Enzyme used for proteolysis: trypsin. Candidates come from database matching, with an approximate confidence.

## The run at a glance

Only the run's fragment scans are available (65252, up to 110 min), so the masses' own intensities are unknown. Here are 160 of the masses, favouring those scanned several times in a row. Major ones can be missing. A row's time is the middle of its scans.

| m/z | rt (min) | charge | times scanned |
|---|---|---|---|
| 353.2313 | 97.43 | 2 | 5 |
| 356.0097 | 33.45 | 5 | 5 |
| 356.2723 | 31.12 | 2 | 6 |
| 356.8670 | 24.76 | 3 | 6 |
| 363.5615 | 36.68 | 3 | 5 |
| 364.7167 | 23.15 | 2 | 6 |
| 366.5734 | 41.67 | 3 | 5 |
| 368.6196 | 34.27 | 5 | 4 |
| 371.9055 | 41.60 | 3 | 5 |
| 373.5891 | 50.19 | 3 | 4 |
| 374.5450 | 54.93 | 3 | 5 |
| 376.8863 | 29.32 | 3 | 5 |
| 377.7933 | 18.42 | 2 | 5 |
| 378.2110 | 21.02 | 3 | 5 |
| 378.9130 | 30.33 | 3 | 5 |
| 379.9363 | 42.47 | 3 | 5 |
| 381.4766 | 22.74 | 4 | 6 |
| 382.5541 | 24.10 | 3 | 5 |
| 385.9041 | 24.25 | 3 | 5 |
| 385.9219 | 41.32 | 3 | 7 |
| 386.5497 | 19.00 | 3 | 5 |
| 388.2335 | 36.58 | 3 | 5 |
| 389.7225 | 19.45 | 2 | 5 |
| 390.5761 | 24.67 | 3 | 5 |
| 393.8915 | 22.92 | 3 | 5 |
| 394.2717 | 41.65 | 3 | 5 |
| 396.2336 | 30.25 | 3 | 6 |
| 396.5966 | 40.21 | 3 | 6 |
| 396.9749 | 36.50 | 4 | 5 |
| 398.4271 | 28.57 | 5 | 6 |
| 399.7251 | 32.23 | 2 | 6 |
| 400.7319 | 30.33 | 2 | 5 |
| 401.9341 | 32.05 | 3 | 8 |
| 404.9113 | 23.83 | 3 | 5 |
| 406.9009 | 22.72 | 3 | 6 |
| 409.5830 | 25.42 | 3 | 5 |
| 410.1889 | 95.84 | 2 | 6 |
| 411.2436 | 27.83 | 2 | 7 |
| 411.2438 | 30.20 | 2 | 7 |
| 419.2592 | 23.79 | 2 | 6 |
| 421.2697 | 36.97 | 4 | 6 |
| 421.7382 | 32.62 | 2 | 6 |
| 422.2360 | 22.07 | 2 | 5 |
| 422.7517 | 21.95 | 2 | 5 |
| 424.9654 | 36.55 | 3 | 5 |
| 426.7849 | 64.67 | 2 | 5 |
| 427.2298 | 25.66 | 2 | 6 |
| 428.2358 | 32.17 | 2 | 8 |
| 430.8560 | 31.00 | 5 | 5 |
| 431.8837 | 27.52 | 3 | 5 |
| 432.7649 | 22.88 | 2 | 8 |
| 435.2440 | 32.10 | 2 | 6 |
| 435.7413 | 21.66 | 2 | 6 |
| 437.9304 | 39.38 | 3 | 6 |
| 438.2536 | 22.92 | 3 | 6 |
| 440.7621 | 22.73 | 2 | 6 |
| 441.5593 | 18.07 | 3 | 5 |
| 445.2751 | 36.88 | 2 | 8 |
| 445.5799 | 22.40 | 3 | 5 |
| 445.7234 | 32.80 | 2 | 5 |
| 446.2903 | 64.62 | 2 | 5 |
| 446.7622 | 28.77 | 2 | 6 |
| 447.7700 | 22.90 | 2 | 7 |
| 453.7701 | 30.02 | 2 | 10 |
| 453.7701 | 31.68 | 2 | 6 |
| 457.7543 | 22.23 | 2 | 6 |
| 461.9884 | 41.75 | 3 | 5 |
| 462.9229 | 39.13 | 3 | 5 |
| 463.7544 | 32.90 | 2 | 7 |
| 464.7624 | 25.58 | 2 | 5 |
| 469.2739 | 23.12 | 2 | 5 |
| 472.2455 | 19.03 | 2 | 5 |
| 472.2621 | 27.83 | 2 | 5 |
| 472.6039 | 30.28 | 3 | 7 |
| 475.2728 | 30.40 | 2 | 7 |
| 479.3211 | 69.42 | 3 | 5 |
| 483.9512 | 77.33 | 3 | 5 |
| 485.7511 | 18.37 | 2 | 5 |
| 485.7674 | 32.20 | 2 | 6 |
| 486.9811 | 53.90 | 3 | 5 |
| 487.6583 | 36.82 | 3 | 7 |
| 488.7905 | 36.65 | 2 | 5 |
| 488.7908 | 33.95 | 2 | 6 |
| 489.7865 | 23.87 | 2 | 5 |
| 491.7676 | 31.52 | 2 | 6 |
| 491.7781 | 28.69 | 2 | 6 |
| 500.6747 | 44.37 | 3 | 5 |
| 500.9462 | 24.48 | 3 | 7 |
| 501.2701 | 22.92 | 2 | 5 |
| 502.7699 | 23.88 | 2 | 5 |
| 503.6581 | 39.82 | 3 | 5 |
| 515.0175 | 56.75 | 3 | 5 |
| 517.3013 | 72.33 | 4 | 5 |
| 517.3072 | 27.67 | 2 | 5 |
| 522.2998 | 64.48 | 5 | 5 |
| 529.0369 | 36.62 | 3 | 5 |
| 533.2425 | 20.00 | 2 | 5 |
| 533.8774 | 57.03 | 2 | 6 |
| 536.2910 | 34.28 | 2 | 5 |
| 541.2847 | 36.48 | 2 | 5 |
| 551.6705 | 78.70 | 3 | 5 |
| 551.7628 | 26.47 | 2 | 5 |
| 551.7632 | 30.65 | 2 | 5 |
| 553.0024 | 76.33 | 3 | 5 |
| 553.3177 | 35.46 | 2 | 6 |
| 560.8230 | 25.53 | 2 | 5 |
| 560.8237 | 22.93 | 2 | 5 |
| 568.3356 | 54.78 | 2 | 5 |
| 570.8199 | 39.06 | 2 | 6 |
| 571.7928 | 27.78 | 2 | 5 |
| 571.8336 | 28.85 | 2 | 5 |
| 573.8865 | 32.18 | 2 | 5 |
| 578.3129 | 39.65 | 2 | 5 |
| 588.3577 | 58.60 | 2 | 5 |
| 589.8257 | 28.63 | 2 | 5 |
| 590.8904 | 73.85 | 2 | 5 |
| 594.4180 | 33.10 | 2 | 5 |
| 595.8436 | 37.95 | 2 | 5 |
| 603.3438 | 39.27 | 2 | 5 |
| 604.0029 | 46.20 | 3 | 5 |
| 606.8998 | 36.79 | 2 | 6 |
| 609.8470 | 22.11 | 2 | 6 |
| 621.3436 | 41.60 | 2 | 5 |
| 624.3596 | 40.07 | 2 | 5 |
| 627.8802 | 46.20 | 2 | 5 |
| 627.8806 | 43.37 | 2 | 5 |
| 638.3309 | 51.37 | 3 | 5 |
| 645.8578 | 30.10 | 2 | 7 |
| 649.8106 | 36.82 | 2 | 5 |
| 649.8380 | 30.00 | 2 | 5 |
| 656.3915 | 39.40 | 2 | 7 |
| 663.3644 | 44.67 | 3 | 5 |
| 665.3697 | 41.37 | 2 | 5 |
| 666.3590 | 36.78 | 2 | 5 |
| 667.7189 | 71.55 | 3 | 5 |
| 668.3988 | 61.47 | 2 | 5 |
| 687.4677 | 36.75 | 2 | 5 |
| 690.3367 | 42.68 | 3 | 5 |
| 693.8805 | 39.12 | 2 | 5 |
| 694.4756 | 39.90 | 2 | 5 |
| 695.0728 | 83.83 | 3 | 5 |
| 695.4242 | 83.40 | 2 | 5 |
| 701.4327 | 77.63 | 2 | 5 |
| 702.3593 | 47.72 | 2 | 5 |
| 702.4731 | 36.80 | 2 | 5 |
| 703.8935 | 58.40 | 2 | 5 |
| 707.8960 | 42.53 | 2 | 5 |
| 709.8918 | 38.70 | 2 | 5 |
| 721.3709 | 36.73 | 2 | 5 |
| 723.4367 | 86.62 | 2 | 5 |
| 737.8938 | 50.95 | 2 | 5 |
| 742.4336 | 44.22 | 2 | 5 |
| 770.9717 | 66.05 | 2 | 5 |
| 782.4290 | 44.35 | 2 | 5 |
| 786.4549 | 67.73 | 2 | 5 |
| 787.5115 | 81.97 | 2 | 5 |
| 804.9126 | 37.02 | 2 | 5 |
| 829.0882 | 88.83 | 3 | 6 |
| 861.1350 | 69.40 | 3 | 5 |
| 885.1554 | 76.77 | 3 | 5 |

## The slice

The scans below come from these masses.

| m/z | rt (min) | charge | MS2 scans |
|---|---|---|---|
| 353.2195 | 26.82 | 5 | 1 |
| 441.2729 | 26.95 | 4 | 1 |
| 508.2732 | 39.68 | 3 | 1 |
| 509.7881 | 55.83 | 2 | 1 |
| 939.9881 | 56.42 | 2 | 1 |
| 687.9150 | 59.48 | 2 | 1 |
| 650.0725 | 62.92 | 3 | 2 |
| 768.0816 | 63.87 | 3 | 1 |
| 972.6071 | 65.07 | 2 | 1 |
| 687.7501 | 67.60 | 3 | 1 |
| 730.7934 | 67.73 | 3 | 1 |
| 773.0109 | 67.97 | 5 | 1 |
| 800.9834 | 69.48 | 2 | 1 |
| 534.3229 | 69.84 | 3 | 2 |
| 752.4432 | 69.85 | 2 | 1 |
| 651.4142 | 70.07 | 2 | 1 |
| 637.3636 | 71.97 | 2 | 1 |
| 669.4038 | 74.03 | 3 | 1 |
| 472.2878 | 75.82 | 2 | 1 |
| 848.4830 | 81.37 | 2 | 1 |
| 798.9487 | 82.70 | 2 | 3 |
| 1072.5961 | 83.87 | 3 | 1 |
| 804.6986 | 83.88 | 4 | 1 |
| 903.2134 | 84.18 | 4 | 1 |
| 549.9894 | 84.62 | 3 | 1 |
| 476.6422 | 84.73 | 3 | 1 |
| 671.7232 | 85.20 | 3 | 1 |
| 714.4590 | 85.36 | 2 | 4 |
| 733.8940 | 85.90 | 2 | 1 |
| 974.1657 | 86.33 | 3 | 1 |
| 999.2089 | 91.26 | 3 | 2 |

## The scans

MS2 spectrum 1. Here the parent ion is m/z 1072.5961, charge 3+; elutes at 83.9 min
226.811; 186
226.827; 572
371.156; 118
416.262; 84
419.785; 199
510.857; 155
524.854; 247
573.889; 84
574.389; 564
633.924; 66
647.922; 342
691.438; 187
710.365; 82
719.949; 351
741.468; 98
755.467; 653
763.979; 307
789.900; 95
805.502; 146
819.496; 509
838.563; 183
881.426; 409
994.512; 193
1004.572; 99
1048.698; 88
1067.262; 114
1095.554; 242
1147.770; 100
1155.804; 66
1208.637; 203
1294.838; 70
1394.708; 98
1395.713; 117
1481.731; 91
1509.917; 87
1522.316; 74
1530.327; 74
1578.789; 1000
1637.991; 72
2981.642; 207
Plausible peptides: {"(tmtpro)-TK(tmtpro)PIVFSGAQPSGELTIGNYMGALR": "very high, 99%"}
Assigned peaks: 371.156: int(PSGE), 416.262: y4, 419.785: b2^2+, 524.854: b4^2+, 574.389: b5^2+, 647.922: b6^2+, 691.438: b7^2+, 710.365: y6, 719.949: b8^2+, 755.467: b9^2+, 789.900: y15^2+, 819.496: b10^2+, 838.563: b2, 881.426: y8, 994.512: y9, 1004.572: b14^2+, 1048.698: b4, 1095.554: y10, 1147.770: b5, 1208.637: y11, 1294.838: b6, 1394.708: y13, 1395.713: y13 isotope, 1481.731: y14, 1509.917: b9, 1578.789: y15, 1637.991: b10

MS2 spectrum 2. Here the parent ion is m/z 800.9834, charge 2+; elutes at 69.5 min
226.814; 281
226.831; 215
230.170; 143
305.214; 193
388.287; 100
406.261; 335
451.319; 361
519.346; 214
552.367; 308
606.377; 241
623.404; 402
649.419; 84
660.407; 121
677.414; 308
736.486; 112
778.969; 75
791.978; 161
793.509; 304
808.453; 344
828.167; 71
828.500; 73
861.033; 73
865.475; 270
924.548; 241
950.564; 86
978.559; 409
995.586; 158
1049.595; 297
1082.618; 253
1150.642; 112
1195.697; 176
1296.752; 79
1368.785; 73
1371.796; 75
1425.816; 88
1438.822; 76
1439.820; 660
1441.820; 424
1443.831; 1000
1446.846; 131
Plausible peptides: {"(tmtpro)-TLSAMGLATK(tmtpro)": "very high, 99%"}
Assigned peaks: 305.214: whole tag, 406.261: b1, 451.319: y1, 519.346: b2, 552.367: y2, 606.377: b3, 623.404: y3, 649.419: a4, 677.414: b4, 736.486: y4, 791.978: parent-18^2+, 793.509: y5, 808.453: b5, 865.475: b6, 924.548: y6, 950.564: a7, 978.559: b7, 995.586: y7, 1049.595: b8, 1082.618: y8, 1150.642: b9, 1195.697: y9

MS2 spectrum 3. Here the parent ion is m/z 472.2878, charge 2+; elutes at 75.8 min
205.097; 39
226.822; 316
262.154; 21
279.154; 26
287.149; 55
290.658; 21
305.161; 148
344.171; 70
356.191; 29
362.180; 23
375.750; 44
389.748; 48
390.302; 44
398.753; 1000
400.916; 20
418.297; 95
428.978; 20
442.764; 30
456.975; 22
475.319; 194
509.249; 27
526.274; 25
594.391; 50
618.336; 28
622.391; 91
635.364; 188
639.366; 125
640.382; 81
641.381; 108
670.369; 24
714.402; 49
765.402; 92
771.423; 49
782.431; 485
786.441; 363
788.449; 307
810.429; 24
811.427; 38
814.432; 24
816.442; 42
Plausible peptides: no peptide assigned

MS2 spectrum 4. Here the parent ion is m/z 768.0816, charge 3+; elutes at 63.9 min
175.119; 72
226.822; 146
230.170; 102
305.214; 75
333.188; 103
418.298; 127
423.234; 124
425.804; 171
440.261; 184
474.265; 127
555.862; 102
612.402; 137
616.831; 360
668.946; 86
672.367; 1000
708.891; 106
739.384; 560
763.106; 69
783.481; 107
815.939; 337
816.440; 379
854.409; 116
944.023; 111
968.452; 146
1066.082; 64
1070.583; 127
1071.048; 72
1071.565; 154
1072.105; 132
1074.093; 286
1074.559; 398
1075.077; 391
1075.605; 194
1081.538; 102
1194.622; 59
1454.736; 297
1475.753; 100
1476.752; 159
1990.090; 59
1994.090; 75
Plausible peptides: {"(tmtpro)-VGTGRGDAVDIAVDPIEGTR": "high, 90%"}
Assigned peaks: 175.119: y1, 305.214: whole tag, 333.188: y3, 474.265: b7^2+, 616.831: b10^2+, 672.367: y6, 708.891: b12^2+, 815.939: b14^2+, 816.440: b14^2+ isotope, 1070.583: y10

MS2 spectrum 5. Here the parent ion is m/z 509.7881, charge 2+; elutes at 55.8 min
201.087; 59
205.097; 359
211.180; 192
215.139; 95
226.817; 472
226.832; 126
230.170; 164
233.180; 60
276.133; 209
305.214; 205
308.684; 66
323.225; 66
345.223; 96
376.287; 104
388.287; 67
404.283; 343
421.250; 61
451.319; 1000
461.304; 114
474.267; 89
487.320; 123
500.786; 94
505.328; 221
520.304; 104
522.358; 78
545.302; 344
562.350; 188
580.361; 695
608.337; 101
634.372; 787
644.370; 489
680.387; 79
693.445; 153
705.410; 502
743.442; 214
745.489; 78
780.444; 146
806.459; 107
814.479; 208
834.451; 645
Plausible peptides: {"GFAVVAEAVR": "very high, 99%"}
Assigned peaks: 205.097: b2, 276.133: b3, 345.223: y3, 474.267: b5, 500.786: parent-18^2+, 545.302: b6, 644.370: y6, 743.442: y7, 814.479: y8

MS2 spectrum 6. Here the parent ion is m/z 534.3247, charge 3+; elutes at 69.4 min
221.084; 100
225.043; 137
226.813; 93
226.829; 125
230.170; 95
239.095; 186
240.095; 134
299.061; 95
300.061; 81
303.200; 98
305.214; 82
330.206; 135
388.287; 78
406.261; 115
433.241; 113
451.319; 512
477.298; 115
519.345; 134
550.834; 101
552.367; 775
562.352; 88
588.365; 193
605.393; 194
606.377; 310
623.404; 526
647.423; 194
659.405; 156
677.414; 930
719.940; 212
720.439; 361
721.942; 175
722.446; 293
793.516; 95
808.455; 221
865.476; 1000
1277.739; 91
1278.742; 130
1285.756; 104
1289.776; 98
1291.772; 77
The same neutral mass as scan 2, at another charge and at about the same time. The peaks in common include that scan's b3, b4, b5, b6, y1, y2, y3 and y5.
Plausible peptides: {"(tmtpro)-TLSAMGLATK(tmtpro)": "very high, 99%"}
Assigned peaks: 303.200: y3-18^2+, 305.214: whole tag, 406.261: b1, 451.319: y1, 519.345: b2, 552.367: y2, 588.365: b3-18, 605.393: y3-18, 606.377: b3, 623.404: y3, 659.405: b4-18, 677.414: b4, 793.516: y5, 808.455: b5, 865.476: b6

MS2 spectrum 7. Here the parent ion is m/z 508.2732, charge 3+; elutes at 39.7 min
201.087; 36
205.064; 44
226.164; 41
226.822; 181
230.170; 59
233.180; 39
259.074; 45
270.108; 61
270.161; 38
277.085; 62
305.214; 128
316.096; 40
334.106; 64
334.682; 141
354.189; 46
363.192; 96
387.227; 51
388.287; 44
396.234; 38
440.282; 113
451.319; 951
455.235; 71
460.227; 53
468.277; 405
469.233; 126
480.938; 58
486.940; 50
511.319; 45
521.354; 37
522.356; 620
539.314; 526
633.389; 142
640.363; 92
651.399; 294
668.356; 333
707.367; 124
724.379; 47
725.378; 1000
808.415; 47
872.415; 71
Plausible peptides: {"(tmtpro)-YAEGM(ox)EAK(tmtpro)": "very high, 99%"}
Assigned peaks: 201.087: int(AE), 205.064: int(GM(ox)), 226.164: y1^2+, 259.074: int(M(ox)E-18), 277.085: int(M(ox)E), 305.214: whole tag, 316.096: int(EGM(ox)-18), 334.106: int(EGM(ox)), 440.282: a1, 451.319: y1, 468.277: b1, 486.940: parent-64^3+, 511.319: a2, 522.356: y2, 539.314: b2, 633.389: y3-18, 640.363: a3, 651.399: y3, 668.356: b3, 707.367: b4-18, 725.378: b4, 808.415: b5-64, 872.415: b5

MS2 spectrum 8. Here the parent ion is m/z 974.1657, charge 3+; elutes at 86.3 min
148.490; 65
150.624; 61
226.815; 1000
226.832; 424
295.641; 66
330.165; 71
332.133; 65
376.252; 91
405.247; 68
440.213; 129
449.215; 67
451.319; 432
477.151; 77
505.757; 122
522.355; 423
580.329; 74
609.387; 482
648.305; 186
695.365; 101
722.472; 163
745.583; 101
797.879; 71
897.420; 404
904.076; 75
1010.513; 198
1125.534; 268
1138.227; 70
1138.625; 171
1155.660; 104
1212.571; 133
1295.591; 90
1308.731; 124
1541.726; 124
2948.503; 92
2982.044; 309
Plausible peptides: {"(tmtpro)-AGFDSDLDSTLDAGLTDAELSAK(tmtpro)": "very high, 99%"}
Assigned peaks: 330.165: int(TLD), 376.252: b1, 451.319: y1, 522.355: y2, 609.387: y3, 695.365: b4, 722.472: y4, 897.420: b6, 1010.513: b7, 1125.534: b8, 1138.625: y8, 1212.571: b9, 1295.591: b10-18, 1308.731: y10, 1541.726: b12

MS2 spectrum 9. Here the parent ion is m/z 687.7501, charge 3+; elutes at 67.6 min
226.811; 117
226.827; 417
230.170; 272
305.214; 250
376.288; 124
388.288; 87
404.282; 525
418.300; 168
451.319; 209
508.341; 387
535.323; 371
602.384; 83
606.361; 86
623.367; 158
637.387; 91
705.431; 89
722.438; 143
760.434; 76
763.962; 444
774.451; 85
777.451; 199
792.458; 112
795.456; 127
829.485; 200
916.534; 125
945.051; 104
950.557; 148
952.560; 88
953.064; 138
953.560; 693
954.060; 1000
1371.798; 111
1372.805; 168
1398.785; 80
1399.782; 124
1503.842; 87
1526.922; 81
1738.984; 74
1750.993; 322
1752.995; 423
Plausible peptides: {"(tmtpro)-VMPQFK(tmtpro)VDGK(tmtpro)": "very high, 99%"}
Assigned peaks: 305.214: whole tag, 376.288: a1, 404.282: b1, 451.319: y1, 508.341: y2, 535.323: b2, 623.367: y3, 722.438: y4, 760.434: b4, 763.962: y8^2+, 777.451: b8^2+, 829.485: y9^2+, 1526.922: y8
Probable co-eluting peptide: (tmtpro)-VAMVSMTGSVSAGEK(tmtpro)/3 at m/z 688.04, with 606.361: b3, 637.387: y3, 705.431: b4, 792.458: b5, 795.456: y5

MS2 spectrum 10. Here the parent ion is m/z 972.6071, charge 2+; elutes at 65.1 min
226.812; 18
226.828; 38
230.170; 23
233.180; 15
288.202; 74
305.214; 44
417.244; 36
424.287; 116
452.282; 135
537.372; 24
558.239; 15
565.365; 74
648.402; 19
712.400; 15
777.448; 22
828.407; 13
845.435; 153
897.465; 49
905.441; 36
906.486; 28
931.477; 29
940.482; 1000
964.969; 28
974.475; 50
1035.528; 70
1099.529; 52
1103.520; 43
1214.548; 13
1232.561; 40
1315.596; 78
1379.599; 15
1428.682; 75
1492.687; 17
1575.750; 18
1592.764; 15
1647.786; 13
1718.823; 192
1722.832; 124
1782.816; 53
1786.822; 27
Plausible peptides: {"(tmtpro)-VWVVEGSK(tmtpro)K(tmtpro)": "low, 60%", "something unlisted": "low, 40%"}
Assigned peaks: 305.214: whole tag
Probable co-eluting peptide: (tmtpro)-FLM(ox)EEEPTTEEIR/2 at m/z 972.48, with 288.202: y2, 417.244: y3, 565.365: b2, 712.400: b3, 845.435: y7, 974.475: y8, 1099.529: b6, 1103.520: y9, 1232.561: y10, 1379.599: y11, 1492.687: y12

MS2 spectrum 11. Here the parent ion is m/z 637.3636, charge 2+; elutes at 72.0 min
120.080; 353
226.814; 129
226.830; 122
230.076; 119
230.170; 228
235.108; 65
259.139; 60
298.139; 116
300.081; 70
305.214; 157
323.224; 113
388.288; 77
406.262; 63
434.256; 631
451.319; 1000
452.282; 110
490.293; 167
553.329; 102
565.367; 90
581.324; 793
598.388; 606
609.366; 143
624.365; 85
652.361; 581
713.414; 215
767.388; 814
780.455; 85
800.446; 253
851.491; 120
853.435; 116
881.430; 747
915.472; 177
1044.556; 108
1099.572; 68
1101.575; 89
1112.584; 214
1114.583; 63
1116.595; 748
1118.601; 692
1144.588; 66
Plausible peptides: {"(tmtpro)-FITNAFTR": "high, 90%"}
Assigned peaks: 120.080: immonium F, 259.139: y2-17, 305.214: whole tag, 452.282: b1, 565.367: b2, 780.455: b4, 851.491: b5
Probable co-eluting peptide: (tmtpro)-EFADNLDSDFK(tmtpro)/3 at m/z 637.00, with 451.319: y1, 581.324: b2, 598.388: y2, 652.361: b3, 713.414: y3, 767.388: b4, 800.446: y4, 881.430: b5, 915.472: y5

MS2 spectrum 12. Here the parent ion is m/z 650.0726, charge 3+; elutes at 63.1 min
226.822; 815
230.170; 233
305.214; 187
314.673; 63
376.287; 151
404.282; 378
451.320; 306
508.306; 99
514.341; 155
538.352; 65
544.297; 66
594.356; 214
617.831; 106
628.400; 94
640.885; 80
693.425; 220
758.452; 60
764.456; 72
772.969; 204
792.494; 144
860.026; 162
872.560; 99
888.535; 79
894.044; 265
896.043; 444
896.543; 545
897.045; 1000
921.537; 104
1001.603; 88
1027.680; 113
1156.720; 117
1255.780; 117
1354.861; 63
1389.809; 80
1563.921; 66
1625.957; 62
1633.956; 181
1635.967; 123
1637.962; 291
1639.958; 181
Plausible peptides: {"(tmtpro)-VW(kyn)VVEGSK(tmtpro)K(tmtpro)": "high, 90%"}
Assigned peaks: 305.214: whole tag, 376.287: a1, 404.282: b1, 451.320: y1, 514.341: y4^2+, 594.356: b2, 628.400: y6^2+, 693.425: b3, 764.456: y8-17^2+, 772.969: y8^2+, 792.494: b4, 921.537: b5, 1027.680: y4, 1156.720: y5, 1255.780: y6, 1354.861: y7

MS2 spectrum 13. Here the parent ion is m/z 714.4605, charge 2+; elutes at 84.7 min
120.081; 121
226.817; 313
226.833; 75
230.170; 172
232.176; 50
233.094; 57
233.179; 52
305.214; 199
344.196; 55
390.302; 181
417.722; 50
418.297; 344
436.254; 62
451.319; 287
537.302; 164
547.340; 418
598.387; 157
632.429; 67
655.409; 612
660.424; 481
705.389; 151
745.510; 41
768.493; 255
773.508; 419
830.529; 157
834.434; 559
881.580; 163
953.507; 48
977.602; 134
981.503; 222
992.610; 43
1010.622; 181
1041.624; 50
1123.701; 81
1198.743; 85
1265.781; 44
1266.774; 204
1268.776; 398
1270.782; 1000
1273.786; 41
Plausible peptides: {"(tmtpro)-IELIGFK(tmtpro)": "very high, 99%"}
Assigned peaks: 120.081: immonium F, 305.214: whole tag, 390.302: a1, 418.297: b1, 451.319: y1, 547.340: b2, 598.387: y2, 632.429: a3, 655.409: y3, 660.424: b3, 745.510: a4, 768.493: y4, 773.508: b4, 830.529: b5, 881.580: y5, 977.602: b6, 992.610: y6-18, 1010.622: y6

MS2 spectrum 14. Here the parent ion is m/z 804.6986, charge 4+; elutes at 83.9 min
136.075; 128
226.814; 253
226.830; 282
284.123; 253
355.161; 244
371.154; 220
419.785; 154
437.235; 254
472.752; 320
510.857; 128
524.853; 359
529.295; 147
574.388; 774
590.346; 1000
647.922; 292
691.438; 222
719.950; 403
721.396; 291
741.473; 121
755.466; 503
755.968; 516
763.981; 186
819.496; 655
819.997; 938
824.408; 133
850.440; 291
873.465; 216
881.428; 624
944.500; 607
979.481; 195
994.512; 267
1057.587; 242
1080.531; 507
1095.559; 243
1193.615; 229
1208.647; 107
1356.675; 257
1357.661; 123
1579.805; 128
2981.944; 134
Same neutral mass as scan 1, at another charge and at about the same time. Recurring here: scan 1's b7^2+, b8^2+, b9^2+, b10^2+, y8, y9, y10 and y11.
Plausible peptides: {"(tmtpro)-TK(tmtpro)PIVFSGAQPSGELTIGNYMGALR": "very high, 99%"}
Assigned peaks: 136.075: immonium Y, 371.154: int(PSGE), 419.785: b2^2+, 524.853: b4^2+, 574.388: b5^2+, 647.922: b6^2+, 691.438: b7^2+, 719.950: b8^2+, 755.466: b9^2+, 755.968: b9^2+ isotope, 819.496: b10^2+, 819.997: b10^2+ isotope, 824.408: y7, 881.428: y8, 994.512: y9, 1095.559: y10, 1208.647: y11
Probable co-eluting peptide: (tmtpro)-DVAPGEAIYITEEGQLFTR/3 at m/z 805.09, with 590.346: b3, 721.396: y6, 850.440: y7, 873.465: b6, 944.500: b7, 979.481: y8, 1057.587: b8, 1080.531: y9, 1193.615: y10, 1356.675: y11

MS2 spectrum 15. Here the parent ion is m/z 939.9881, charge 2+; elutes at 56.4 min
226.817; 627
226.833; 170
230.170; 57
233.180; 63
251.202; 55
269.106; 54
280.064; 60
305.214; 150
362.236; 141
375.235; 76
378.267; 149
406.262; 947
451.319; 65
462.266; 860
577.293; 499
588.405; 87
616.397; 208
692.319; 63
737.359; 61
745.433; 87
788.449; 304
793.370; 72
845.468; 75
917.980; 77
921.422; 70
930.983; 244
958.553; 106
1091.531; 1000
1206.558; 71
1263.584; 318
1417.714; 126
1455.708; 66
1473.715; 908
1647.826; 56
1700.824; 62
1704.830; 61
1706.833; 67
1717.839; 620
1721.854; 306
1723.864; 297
Plausible peptides: {"(tmtpro)-TPIGDGLQTDDSSIR": "very high, 99%"}
Assigned peaks: 305.214: whole tag, 375.235: y3, 378.267: a1, 406.262: b1, 462.266: y4, 577.293: y5, 588.405: a3, 616.397: b3, 692.319: y6, 737.359: y14^2+, 788.449: b5, 793.370: y7, 845.468: b6, 921.422: y8, 930.983: parent-18^2+, 958.553: b7, 1091.531: y10, 1206.558: y11, 1263.584: y12, 1417.714: b11, 1455.708: y14-18, 1473.715: y14

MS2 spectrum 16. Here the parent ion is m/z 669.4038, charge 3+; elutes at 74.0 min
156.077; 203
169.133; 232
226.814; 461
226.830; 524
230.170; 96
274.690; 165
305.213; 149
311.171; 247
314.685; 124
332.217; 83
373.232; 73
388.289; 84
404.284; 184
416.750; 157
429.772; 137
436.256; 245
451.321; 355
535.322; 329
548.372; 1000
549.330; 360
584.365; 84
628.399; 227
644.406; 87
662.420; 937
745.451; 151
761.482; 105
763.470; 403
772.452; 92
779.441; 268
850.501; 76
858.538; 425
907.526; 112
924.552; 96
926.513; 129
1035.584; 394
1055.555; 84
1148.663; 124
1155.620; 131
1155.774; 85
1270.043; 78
Plausible peptides: {"(tmtpro)-MIITSGQIPVNPK(tmtpro)": "very high, 99%"}
Assigned peaks: 274.690: y2^2+, 305.213: whole tag, 311.171: int(PVN), 429.772: y5^2+, 436.256: b1, 451.321: y1, 548.372: y2, 549.330: b2, 644.406: b3-18, 662.420: b3, 745.451: b4-18, 761.482: y4, 763.470: b4, 850.501: b5, 858.538: y5, 907.526: b6, 1035.584: b7, 1148.663: b8

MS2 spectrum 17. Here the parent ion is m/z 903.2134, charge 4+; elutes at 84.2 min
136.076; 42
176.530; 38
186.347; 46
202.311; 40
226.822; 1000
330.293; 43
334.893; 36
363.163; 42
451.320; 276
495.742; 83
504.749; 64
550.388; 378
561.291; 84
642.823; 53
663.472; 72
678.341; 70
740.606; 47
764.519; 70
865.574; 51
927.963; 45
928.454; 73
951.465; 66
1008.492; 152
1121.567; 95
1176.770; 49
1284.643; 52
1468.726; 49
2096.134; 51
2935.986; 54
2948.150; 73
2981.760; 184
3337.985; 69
Plausible peptides: {"(tmtpro)-TSENAGSGIYAIEQEVQFSNGEETTLVK(tmtpro)": "high, 90%"}
Assigned peaks: 136.076: immonium Y, 363.163: int(QFS), 451.320: y1, 550.388: y2, 663.472: y3, 764.519: y4, 865.574: y5, 951.465: b7, 1008.492: b8, 1121.567: b9, 1284.643: b10

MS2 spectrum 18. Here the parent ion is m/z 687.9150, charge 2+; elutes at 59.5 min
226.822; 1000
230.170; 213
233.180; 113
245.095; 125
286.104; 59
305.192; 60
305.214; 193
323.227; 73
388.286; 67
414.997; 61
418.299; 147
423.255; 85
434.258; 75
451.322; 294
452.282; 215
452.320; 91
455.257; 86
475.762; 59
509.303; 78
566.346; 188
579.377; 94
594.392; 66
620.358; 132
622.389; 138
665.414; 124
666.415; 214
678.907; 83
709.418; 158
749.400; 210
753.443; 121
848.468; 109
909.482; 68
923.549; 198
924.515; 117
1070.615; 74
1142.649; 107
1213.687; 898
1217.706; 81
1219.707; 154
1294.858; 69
Plausible peptides: {"(tmtpro)-FGLSSGAK(tmtpro)": "very high, 99%"}
Assigned peaks: 305.214: whole tag, 451.322: y1, 452.282: b1, 509.303: b2, 579.377: y3, 594.392: a3, 622.389: b3, 666.415: y4, 678.907: parent-18^2+, 709.418: b4, 753.443: y5, 923.549: y7, 924.515: b7
Probable co-eluting peptide: (tmtpro)-LSDEVTDSPM(ox)VDK(tmtpro)/3 at m/z 687.36, with 566.346: y2, 620.358: b3, 665.414: y3, 749.400: b4, 848.468: b5

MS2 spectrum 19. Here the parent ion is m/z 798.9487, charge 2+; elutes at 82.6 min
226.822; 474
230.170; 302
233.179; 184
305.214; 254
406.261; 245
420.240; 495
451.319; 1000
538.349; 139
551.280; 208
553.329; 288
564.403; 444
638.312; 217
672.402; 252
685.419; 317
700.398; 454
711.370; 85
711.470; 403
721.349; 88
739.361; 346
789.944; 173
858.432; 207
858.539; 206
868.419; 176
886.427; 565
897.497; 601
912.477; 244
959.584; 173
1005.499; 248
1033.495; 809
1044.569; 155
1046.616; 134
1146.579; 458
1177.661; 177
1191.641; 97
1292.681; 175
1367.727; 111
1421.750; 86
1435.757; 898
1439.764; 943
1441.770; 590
Plausible peptides: {"(tmtpro)-DMSTFFIK(tmtpro)": "very high, 99%"}
Assigned peaks: 305.214: whole tag, 420.240: b1, 451.319: y1, 551.280: b2, 564.403: y2, 638.312: b3, 711.470: y3, 721.349: b4-18, 739.361: b4, 789.944: parent-18^2+, 858.432: a5, 858.539: y4, 868.419: b5-18, 886.427: b5, 959.584: y5, 1005.499: a6, 1033.495: b6, 1046.616: y6, 1146.579: b7, 1177.661: y7

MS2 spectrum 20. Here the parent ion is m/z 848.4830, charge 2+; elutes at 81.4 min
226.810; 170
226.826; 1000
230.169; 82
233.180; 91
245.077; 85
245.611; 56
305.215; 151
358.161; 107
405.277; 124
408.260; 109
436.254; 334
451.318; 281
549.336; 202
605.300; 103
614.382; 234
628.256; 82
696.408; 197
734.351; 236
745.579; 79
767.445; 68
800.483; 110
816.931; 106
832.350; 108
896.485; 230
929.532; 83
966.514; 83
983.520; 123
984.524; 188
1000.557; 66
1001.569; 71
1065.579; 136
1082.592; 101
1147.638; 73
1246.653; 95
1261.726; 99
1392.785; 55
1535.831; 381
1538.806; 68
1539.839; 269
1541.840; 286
Plausible peptides: {"(tmtpro)-MLFAESVYK(tmtpro)": "very high, 99%"}
Assigned peaks: 305.215: whole tag, 408.260: a1, 436.254: b1, 451.318: y1, 549.336: b2, 614.382: y2, 696.408: b3, 767.445: b4, 800.483: y4, 896.485: b5, 929.532: y5, 983.520: b6, 1000.557: y6, 1001.569: y6 isotope, 1082.592: b7, 1147.638: y7

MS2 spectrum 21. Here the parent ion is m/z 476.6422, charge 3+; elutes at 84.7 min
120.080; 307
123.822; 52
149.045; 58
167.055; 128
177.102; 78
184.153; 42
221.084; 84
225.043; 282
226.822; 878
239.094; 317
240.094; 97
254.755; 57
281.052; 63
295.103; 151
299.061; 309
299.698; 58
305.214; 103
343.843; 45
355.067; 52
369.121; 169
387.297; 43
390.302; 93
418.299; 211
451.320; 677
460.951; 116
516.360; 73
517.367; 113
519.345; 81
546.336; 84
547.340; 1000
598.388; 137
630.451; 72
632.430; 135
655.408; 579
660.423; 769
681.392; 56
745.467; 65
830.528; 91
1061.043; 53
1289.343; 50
Same neutral mass as scan 13, at another charge and at about the same time. Recurring here: that scan's b1, b2, b3, b5, y1, y2 and y3.
Plausible peptides: {"(tmtpro)-IELIGFK(tmtpro)": "very high, 98%"}
Assigned peaks: 120.080: immonium F, 299.698: y2^2+, 305.214: whole tag, 390.302: a1, 418.299: b1, 451.320: y1, 519.345: a2, 547.340: b2, 598.388: y2, 632.430: a3, 655.408: y3, 660.423: b3, 830.528: b5

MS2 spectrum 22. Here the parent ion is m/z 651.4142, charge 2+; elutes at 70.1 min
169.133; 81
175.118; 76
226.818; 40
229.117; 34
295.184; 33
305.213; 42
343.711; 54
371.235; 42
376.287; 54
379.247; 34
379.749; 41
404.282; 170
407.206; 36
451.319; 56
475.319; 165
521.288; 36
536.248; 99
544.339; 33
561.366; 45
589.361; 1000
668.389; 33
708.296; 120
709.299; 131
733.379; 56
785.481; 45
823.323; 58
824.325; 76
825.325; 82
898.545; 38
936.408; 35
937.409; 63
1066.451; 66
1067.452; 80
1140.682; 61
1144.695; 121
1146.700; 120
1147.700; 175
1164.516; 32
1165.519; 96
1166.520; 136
Plausible peptides: {"(tmtpro)-VAVLGLAQAR": "high, 90%"}
Assigned peaks: 175.118: y1, 305.213: whole tag, 376.287: a1, 404.282: b1, 475.319: b2, 898.545: y9
Probable co-eluting peptide: (tmtpro)-VANPVVELDGDEMTR/3 at m/z 650.34, with 407.206: y3, 536.248: y4, 589.361: b3, 708.296: y6, 785.481: b5, 823.323: y7, 936.408: y8, 1164.516: y10

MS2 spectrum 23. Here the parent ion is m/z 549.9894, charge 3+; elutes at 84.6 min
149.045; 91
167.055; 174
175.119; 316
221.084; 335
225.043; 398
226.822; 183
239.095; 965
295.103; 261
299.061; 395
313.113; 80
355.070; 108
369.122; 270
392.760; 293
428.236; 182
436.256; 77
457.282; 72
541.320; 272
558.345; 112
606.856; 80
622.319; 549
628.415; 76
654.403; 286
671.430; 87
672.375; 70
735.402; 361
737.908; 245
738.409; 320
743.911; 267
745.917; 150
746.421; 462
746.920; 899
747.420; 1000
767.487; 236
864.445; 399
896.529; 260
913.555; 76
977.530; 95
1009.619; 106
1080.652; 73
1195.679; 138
Plausible peptides: {"(tmtpro)-MDALELLINRR": "very high, 99%"}
Assigned peaks: 175.119: y1, 392.760: y6^2+, 428.236: y3-17, 436.256: b1, 457.282: y7^2+, 541.320: y4-17, 558.345: y4, 606.856: y10^2+, 622.319: b3, 654.403: y5-17, 671.430: y5, 735.402: b4, 767.487: y6-17, 864.445: b5, 896.529: y7-17, 913.555: y7, 977.530: b6, 1009.619: y8-17, 1080.652: y9-17, 1195.679: y10-17

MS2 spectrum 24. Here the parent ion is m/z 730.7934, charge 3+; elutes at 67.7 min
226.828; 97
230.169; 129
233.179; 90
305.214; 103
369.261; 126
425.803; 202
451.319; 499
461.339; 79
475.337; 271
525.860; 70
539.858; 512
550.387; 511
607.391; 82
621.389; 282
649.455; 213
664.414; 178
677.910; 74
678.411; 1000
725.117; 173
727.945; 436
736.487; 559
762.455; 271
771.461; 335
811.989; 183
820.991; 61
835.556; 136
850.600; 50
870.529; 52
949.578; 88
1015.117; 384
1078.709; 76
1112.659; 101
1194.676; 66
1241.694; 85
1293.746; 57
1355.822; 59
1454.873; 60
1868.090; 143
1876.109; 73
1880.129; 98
Plausible peptides: {"(tmtpro)-K(tmtpro)LVEYNVSVVK(tmtpro)": "very high, 99%"}
Assigned peaks: 305.214: whole tag, 369.261: b1^2+, 425.803: b2^2+, 451.319: y1, 475.337: b3^2+, 539.858: b4^2+, 550.387: y2, 621.389: b5^2+, 649.455: y3, 678.411: b6^2+, 725.117: parent-17^3+, 727.945: b7^2+, 736.487: y4, 762.455: b8-18^2+, 771.461: b8^2+, 811.989: b9-18^2+, 820.991: b9^2+, 835.556: y5, 850.600: b2, 870.529: b10^2+, 1078.709: b4, 1112.659: y7, 1241.694: y8, 1355.822: b6, 1454.873: b7

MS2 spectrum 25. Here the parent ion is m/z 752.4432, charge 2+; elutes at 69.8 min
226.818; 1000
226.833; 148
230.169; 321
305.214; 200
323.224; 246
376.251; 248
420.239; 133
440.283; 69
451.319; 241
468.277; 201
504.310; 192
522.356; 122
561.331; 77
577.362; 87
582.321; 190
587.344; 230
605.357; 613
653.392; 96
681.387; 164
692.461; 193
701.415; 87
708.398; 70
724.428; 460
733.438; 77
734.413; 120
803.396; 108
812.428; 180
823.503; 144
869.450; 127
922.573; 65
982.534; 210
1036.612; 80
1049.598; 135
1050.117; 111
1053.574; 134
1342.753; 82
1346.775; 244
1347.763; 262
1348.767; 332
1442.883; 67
Plausible peptides: {"(tmtpro)-YNVMGLAK(tmtpro)": "very high, 99%"}
Assigned peaks: 305.214: whole tag, 440.283: a1, 451.319: y1, 468.277: b1, 522.356: y2, 582.321: b2, 653.392: a3, 681.387: b3, 692.461: y4, 812.428: b4, 823.503: y5, 869.450: b5, 922.573: y6, 982.534: b6, 1036.612: y7, 1053.574: b7

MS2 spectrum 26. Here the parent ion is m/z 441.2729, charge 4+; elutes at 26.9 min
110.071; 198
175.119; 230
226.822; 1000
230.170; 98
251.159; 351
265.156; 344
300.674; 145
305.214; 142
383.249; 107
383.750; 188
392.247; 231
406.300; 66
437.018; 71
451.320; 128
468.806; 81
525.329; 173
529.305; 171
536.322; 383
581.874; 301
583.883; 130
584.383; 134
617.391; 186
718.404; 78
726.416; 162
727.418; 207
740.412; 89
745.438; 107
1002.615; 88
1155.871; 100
Plausible peptides: {"(tmtpro)-SHALNATK(tmtpro)RR": "very high, 99%"}
Assigned peaks: 110.071: immonium H, 175.119: y1, 265.156: b2^2+, 300.674: b3^2+, 305.214: whole tag, 392.247: b1, 437.018: parent-17^4+, 525.329: y6^2+, 529.305: b2, 581.874: y7^2+, 617.391: y8^2+

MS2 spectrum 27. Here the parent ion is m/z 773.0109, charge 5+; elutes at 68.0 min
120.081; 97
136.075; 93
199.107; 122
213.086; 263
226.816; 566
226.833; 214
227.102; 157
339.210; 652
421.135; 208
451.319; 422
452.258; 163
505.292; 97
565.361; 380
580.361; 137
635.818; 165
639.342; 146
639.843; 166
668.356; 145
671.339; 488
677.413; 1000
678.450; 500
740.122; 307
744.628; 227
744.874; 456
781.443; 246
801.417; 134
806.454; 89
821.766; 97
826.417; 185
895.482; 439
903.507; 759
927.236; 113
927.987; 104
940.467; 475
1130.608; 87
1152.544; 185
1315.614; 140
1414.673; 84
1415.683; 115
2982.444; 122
Plausible peptides: {"(tmtpro)-RGAFAM(ox)GGMAAFIPSK(tmtpro)DEEHNNQVLNK(tmtpro)": "low, 55%", "(tmtpro)-RGAFAMGGM(ox)AAFIPSK(tmtpro)DEEHNNQVLNK(tmtpro)": "very low, 35%"}
Assigned peaks for the leading candidate: 120.081: immonium F, 451.319: y1, 565.361: y2, 635.818: b10^2+, 671.339: b11^2+, 678.450: y3, 744.874: b12^2+, 801.417: b13^2+, 1130.608: y14^2+

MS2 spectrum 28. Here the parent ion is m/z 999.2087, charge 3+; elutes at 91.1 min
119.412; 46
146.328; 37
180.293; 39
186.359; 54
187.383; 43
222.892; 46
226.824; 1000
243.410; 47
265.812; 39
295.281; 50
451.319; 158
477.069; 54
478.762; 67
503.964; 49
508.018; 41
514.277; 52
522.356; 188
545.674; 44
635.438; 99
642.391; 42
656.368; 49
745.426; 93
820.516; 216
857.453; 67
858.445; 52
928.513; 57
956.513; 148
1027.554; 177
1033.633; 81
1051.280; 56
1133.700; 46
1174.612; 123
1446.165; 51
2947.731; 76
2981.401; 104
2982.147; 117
Plausible peptides: {"(tmtpro)-FGFSNVAFANN(deam)FEIVNVGQLAK(tmtpro)": "low, 40%", "(tmtpro)-FGFSNVAFAN(deam)NFEIVNVGQLAK(tmtpro)": "low, 40%", "something unlisted": "very low, 20%"}
Assigned peaks for the leading candidate: 451.319: y1, 522.356: y2, 635.438: y3, 656.368: b3, 820.516: y5, 857.453: b5, 928.513: a6, 956.513: b6, 1027.554: b7, 1033.633: y7, 1174.612: b8

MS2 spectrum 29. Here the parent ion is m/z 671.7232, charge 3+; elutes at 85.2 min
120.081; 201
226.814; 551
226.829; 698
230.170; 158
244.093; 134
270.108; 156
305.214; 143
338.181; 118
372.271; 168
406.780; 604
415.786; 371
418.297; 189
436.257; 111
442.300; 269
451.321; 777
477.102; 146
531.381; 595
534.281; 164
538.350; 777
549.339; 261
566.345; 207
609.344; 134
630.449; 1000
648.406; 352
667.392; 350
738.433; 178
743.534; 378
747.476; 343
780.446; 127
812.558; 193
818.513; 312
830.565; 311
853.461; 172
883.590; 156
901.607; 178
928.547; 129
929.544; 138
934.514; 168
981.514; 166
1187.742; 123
Plausible peptides: {"(tmtpro)-LLVISAMGADAESK(tmtpro)": "very high, 99%"}
Assigned peaks: 244.093: int(GAD), 305.214: whole tag, 418.297: b1, 451.321: y1, 531.381: b2, 538.350: y2, 630.449: b3, 667.392: y3, 738.433: y4, 743.534: b4, 812.558: b5-18, 830.565: b5, 853.461: y5, 883.590: b6-18, 901.607: b6, 981.514: y7
Probable co-eluting peptide: (tmtpro)-MLVVAFNPGDVDK(tmtpro)/3 at m/z 671.72, with 549.339: b2, 566.345: y2, 648.406: b3, 747.476: b4, 780.446: y4, 818.513: b5, 934.514: y6

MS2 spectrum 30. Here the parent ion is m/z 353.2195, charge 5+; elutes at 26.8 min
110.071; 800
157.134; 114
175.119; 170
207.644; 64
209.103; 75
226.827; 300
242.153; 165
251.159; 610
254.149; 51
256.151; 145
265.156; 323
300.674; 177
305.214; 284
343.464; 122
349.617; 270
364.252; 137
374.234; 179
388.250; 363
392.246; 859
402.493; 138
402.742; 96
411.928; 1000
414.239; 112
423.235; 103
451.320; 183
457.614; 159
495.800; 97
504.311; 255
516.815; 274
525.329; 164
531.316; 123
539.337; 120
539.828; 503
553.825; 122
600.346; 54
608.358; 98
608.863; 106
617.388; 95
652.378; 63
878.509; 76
The same neutral mass as scan 26, in a different charge state and at about the same time. Shared peaks include that scan's b1, b2^2+, b3^2+, y1, y6^2+ and y8^2+.
Plausible peptides: {"(tmtpro)-SHALNATK(tmtpro)RR": "very high, 98%"}
Assigned peaks: 110.071: immonium H, 175.119: y1, 209.103: int(HA), 256.151: b2-18^2+, 265.156: b2^2+, 300.674: b3^2+, 305.214: whole tag, 349.617: parent-18^5+, 364.252: a1, 388.250: y7^3+, 392.246: b1, 411.928: y8^3+, 414.239: b5^2+, 457.614: y9^3+, 516.815: y6-17^2+, 525.329: y6^2+, 600.346: b3, 617.388: y8^2+

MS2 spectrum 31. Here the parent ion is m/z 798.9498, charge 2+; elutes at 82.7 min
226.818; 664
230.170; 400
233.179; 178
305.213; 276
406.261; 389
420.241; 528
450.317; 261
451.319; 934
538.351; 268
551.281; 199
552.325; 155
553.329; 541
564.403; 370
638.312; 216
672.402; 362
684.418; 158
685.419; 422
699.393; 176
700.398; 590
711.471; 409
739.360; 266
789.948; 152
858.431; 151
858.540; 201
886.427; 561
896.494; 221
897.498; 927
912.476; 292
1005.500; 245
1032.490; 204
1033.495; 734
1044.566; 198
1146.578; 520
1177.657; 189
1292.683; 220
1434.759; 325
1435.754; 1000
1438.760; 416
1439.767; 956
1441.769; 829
Same precursor as scan 19 and at about the same time. Recurring here: scan 19's b5, b6, b7, y1, y2, y3, y4 and y7.
Plausible peptides: {"(tmtpro)-DMSTFFIK(tmtpro)": "very high, 99%"}
Assigned peaks: 305.213: whole tag, 420.241: b1, 451.319: y1, 551.281: b2, 564.403: y2, 638.312: b3, 711.471: y3, 739.360: b4, 789.948: parent-18^2+, 858.431: a5, 858.540: y4, 886.427: b5, 1005.500: a6, 1033.495: b6, 1146.578: b7, 1177.657: y7

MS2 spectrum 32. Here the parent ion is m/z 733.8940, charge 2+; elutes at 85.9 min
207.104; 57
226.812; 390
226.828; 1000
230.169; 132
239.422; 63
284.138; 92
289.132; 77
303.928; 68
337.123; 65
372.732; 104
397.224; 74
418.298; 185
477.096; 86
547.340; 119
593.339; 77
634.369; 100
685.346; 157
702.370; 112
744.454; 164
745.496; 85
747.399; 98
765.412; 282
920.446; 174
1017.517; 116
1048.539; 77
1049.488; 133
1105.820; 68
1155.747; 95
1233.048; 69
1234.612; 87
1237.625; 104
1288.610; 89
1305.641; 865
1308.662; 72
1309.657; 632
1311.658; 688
Plausible peptides: {"(tmtpro)-LESMPWLMR": "very high, 99%"}
Assigned peaks: 289.132: y2-17, 397.224: int(PWL), 418.298: b1, 547.340: b2, 634.369: b3, 685.346: y5-17, 702.370: y5, 747.399: b4-18, 765.412: b4, 920.446: y7, 1048.539: b6, 1049.488: y8

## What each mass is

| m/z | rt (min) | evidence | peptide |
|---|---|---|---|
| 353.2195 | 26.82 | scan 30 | (tmtpro)-SHALNATK(tmtpro)RR |
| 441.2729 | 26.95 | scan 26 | (tmtpro)-SHALNATK(tmtpro)RR |
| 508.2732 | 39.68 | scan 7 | (tmtpro)-YAEGM(ox)EAK(tmtpro) |
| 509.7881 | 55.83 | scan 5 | GFAVVAEAVR |
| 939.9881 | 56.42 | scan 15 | (tmtpro)-TPIGDGLQTDDSSIR |
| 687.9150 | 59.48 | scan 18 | (tmtpro)-FGLSSGAK(tmtpro) |
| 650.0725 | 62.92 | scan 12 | (tmtpro)-VW(kyn)VVEGSK(tmtpro)K(tmtpro) |
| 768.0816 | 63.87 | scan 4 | (tmtpro)-VGTGRGDAVDIAVDPIEGTR |
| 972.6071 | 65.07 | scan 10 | (tmtpro)-VWVVEGSK(tmtpro)K(tmtpro) (uncertain) |
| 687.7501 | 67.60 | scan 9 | (tmtpro)-VMPQFK(tmtpro)VDGK(tmtpro) |
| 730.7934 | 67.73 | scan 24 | (tmtpro)-K(tmtpro)LVEYNVSVVK(tmtpro) |
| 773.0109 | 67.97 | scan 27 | (tmtpro)-RGAFAM(ox)GGMAAFIPSK(tmtpro)DEEHNNQVLNK(tmtpro) (site uncertain) |
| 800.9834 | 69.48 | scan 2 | (tmtpro)-TLSAMGLATK(tmtpro) |
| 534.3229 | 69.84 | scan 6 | (tmtpro)-TLSAMGLATK(tmtpro) |
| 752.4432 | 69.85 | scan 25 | (tmtpro)-YNVMGLAK(tmtpro) |
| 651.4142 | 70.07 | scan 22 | (tmtpro)-VAVLGLAQAR |
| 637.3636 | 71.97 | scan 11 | (tmtpro)-FITNAFTR |
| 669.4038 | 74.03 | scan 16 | (tmtpro)-MIITSGQIPVNPK(tmtpro) |
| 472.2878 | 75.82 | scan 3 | unassigned |
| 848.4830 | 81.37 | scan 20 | (tmtpro)-MLFAESVYK(tmtpro) |
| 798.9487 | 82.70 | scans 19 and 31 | (tmtpro)-DMSTFFIK(tmtpro) |
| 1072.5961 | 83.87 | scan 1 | (tmtpro)-TK(tmtpro)PIVFSGAQPSGELTIGNYMGALR |
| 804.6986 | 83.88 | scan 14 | (tmtpro)-TK(tmtpro)PIVFSGAQPSGELTIGNYMGALR |
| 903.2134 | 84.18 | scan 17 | (tmtpro)-TSENAGSGIYAIEQEVQFSNGEETTLVK(tmtpro) |
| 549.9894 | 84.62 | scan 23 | (tmtpro)-MDALELLINRR |
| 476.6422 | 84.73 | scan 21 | (tmtpro)-IELIGFK(tmtpro) |
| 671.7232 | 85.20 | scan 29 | (tmtpro)-LLVISAMGADAESK(tmtpro) |
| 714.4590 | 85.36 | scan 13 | (tmtpro)-IELIGFK(tmtpro) |
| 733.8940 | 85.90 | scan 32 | (tmtpro)-LESMPWLMR |
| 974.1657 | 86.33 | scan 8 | (tmtpro)-AGFDSDLDSTLDAGLTDAELSAK(tmtpro) |
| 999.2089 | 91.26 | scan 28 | (tmtpro)-FGFSNVAFANN(deam)FEIVNVGQLAK(tmtpro) (uncertain) |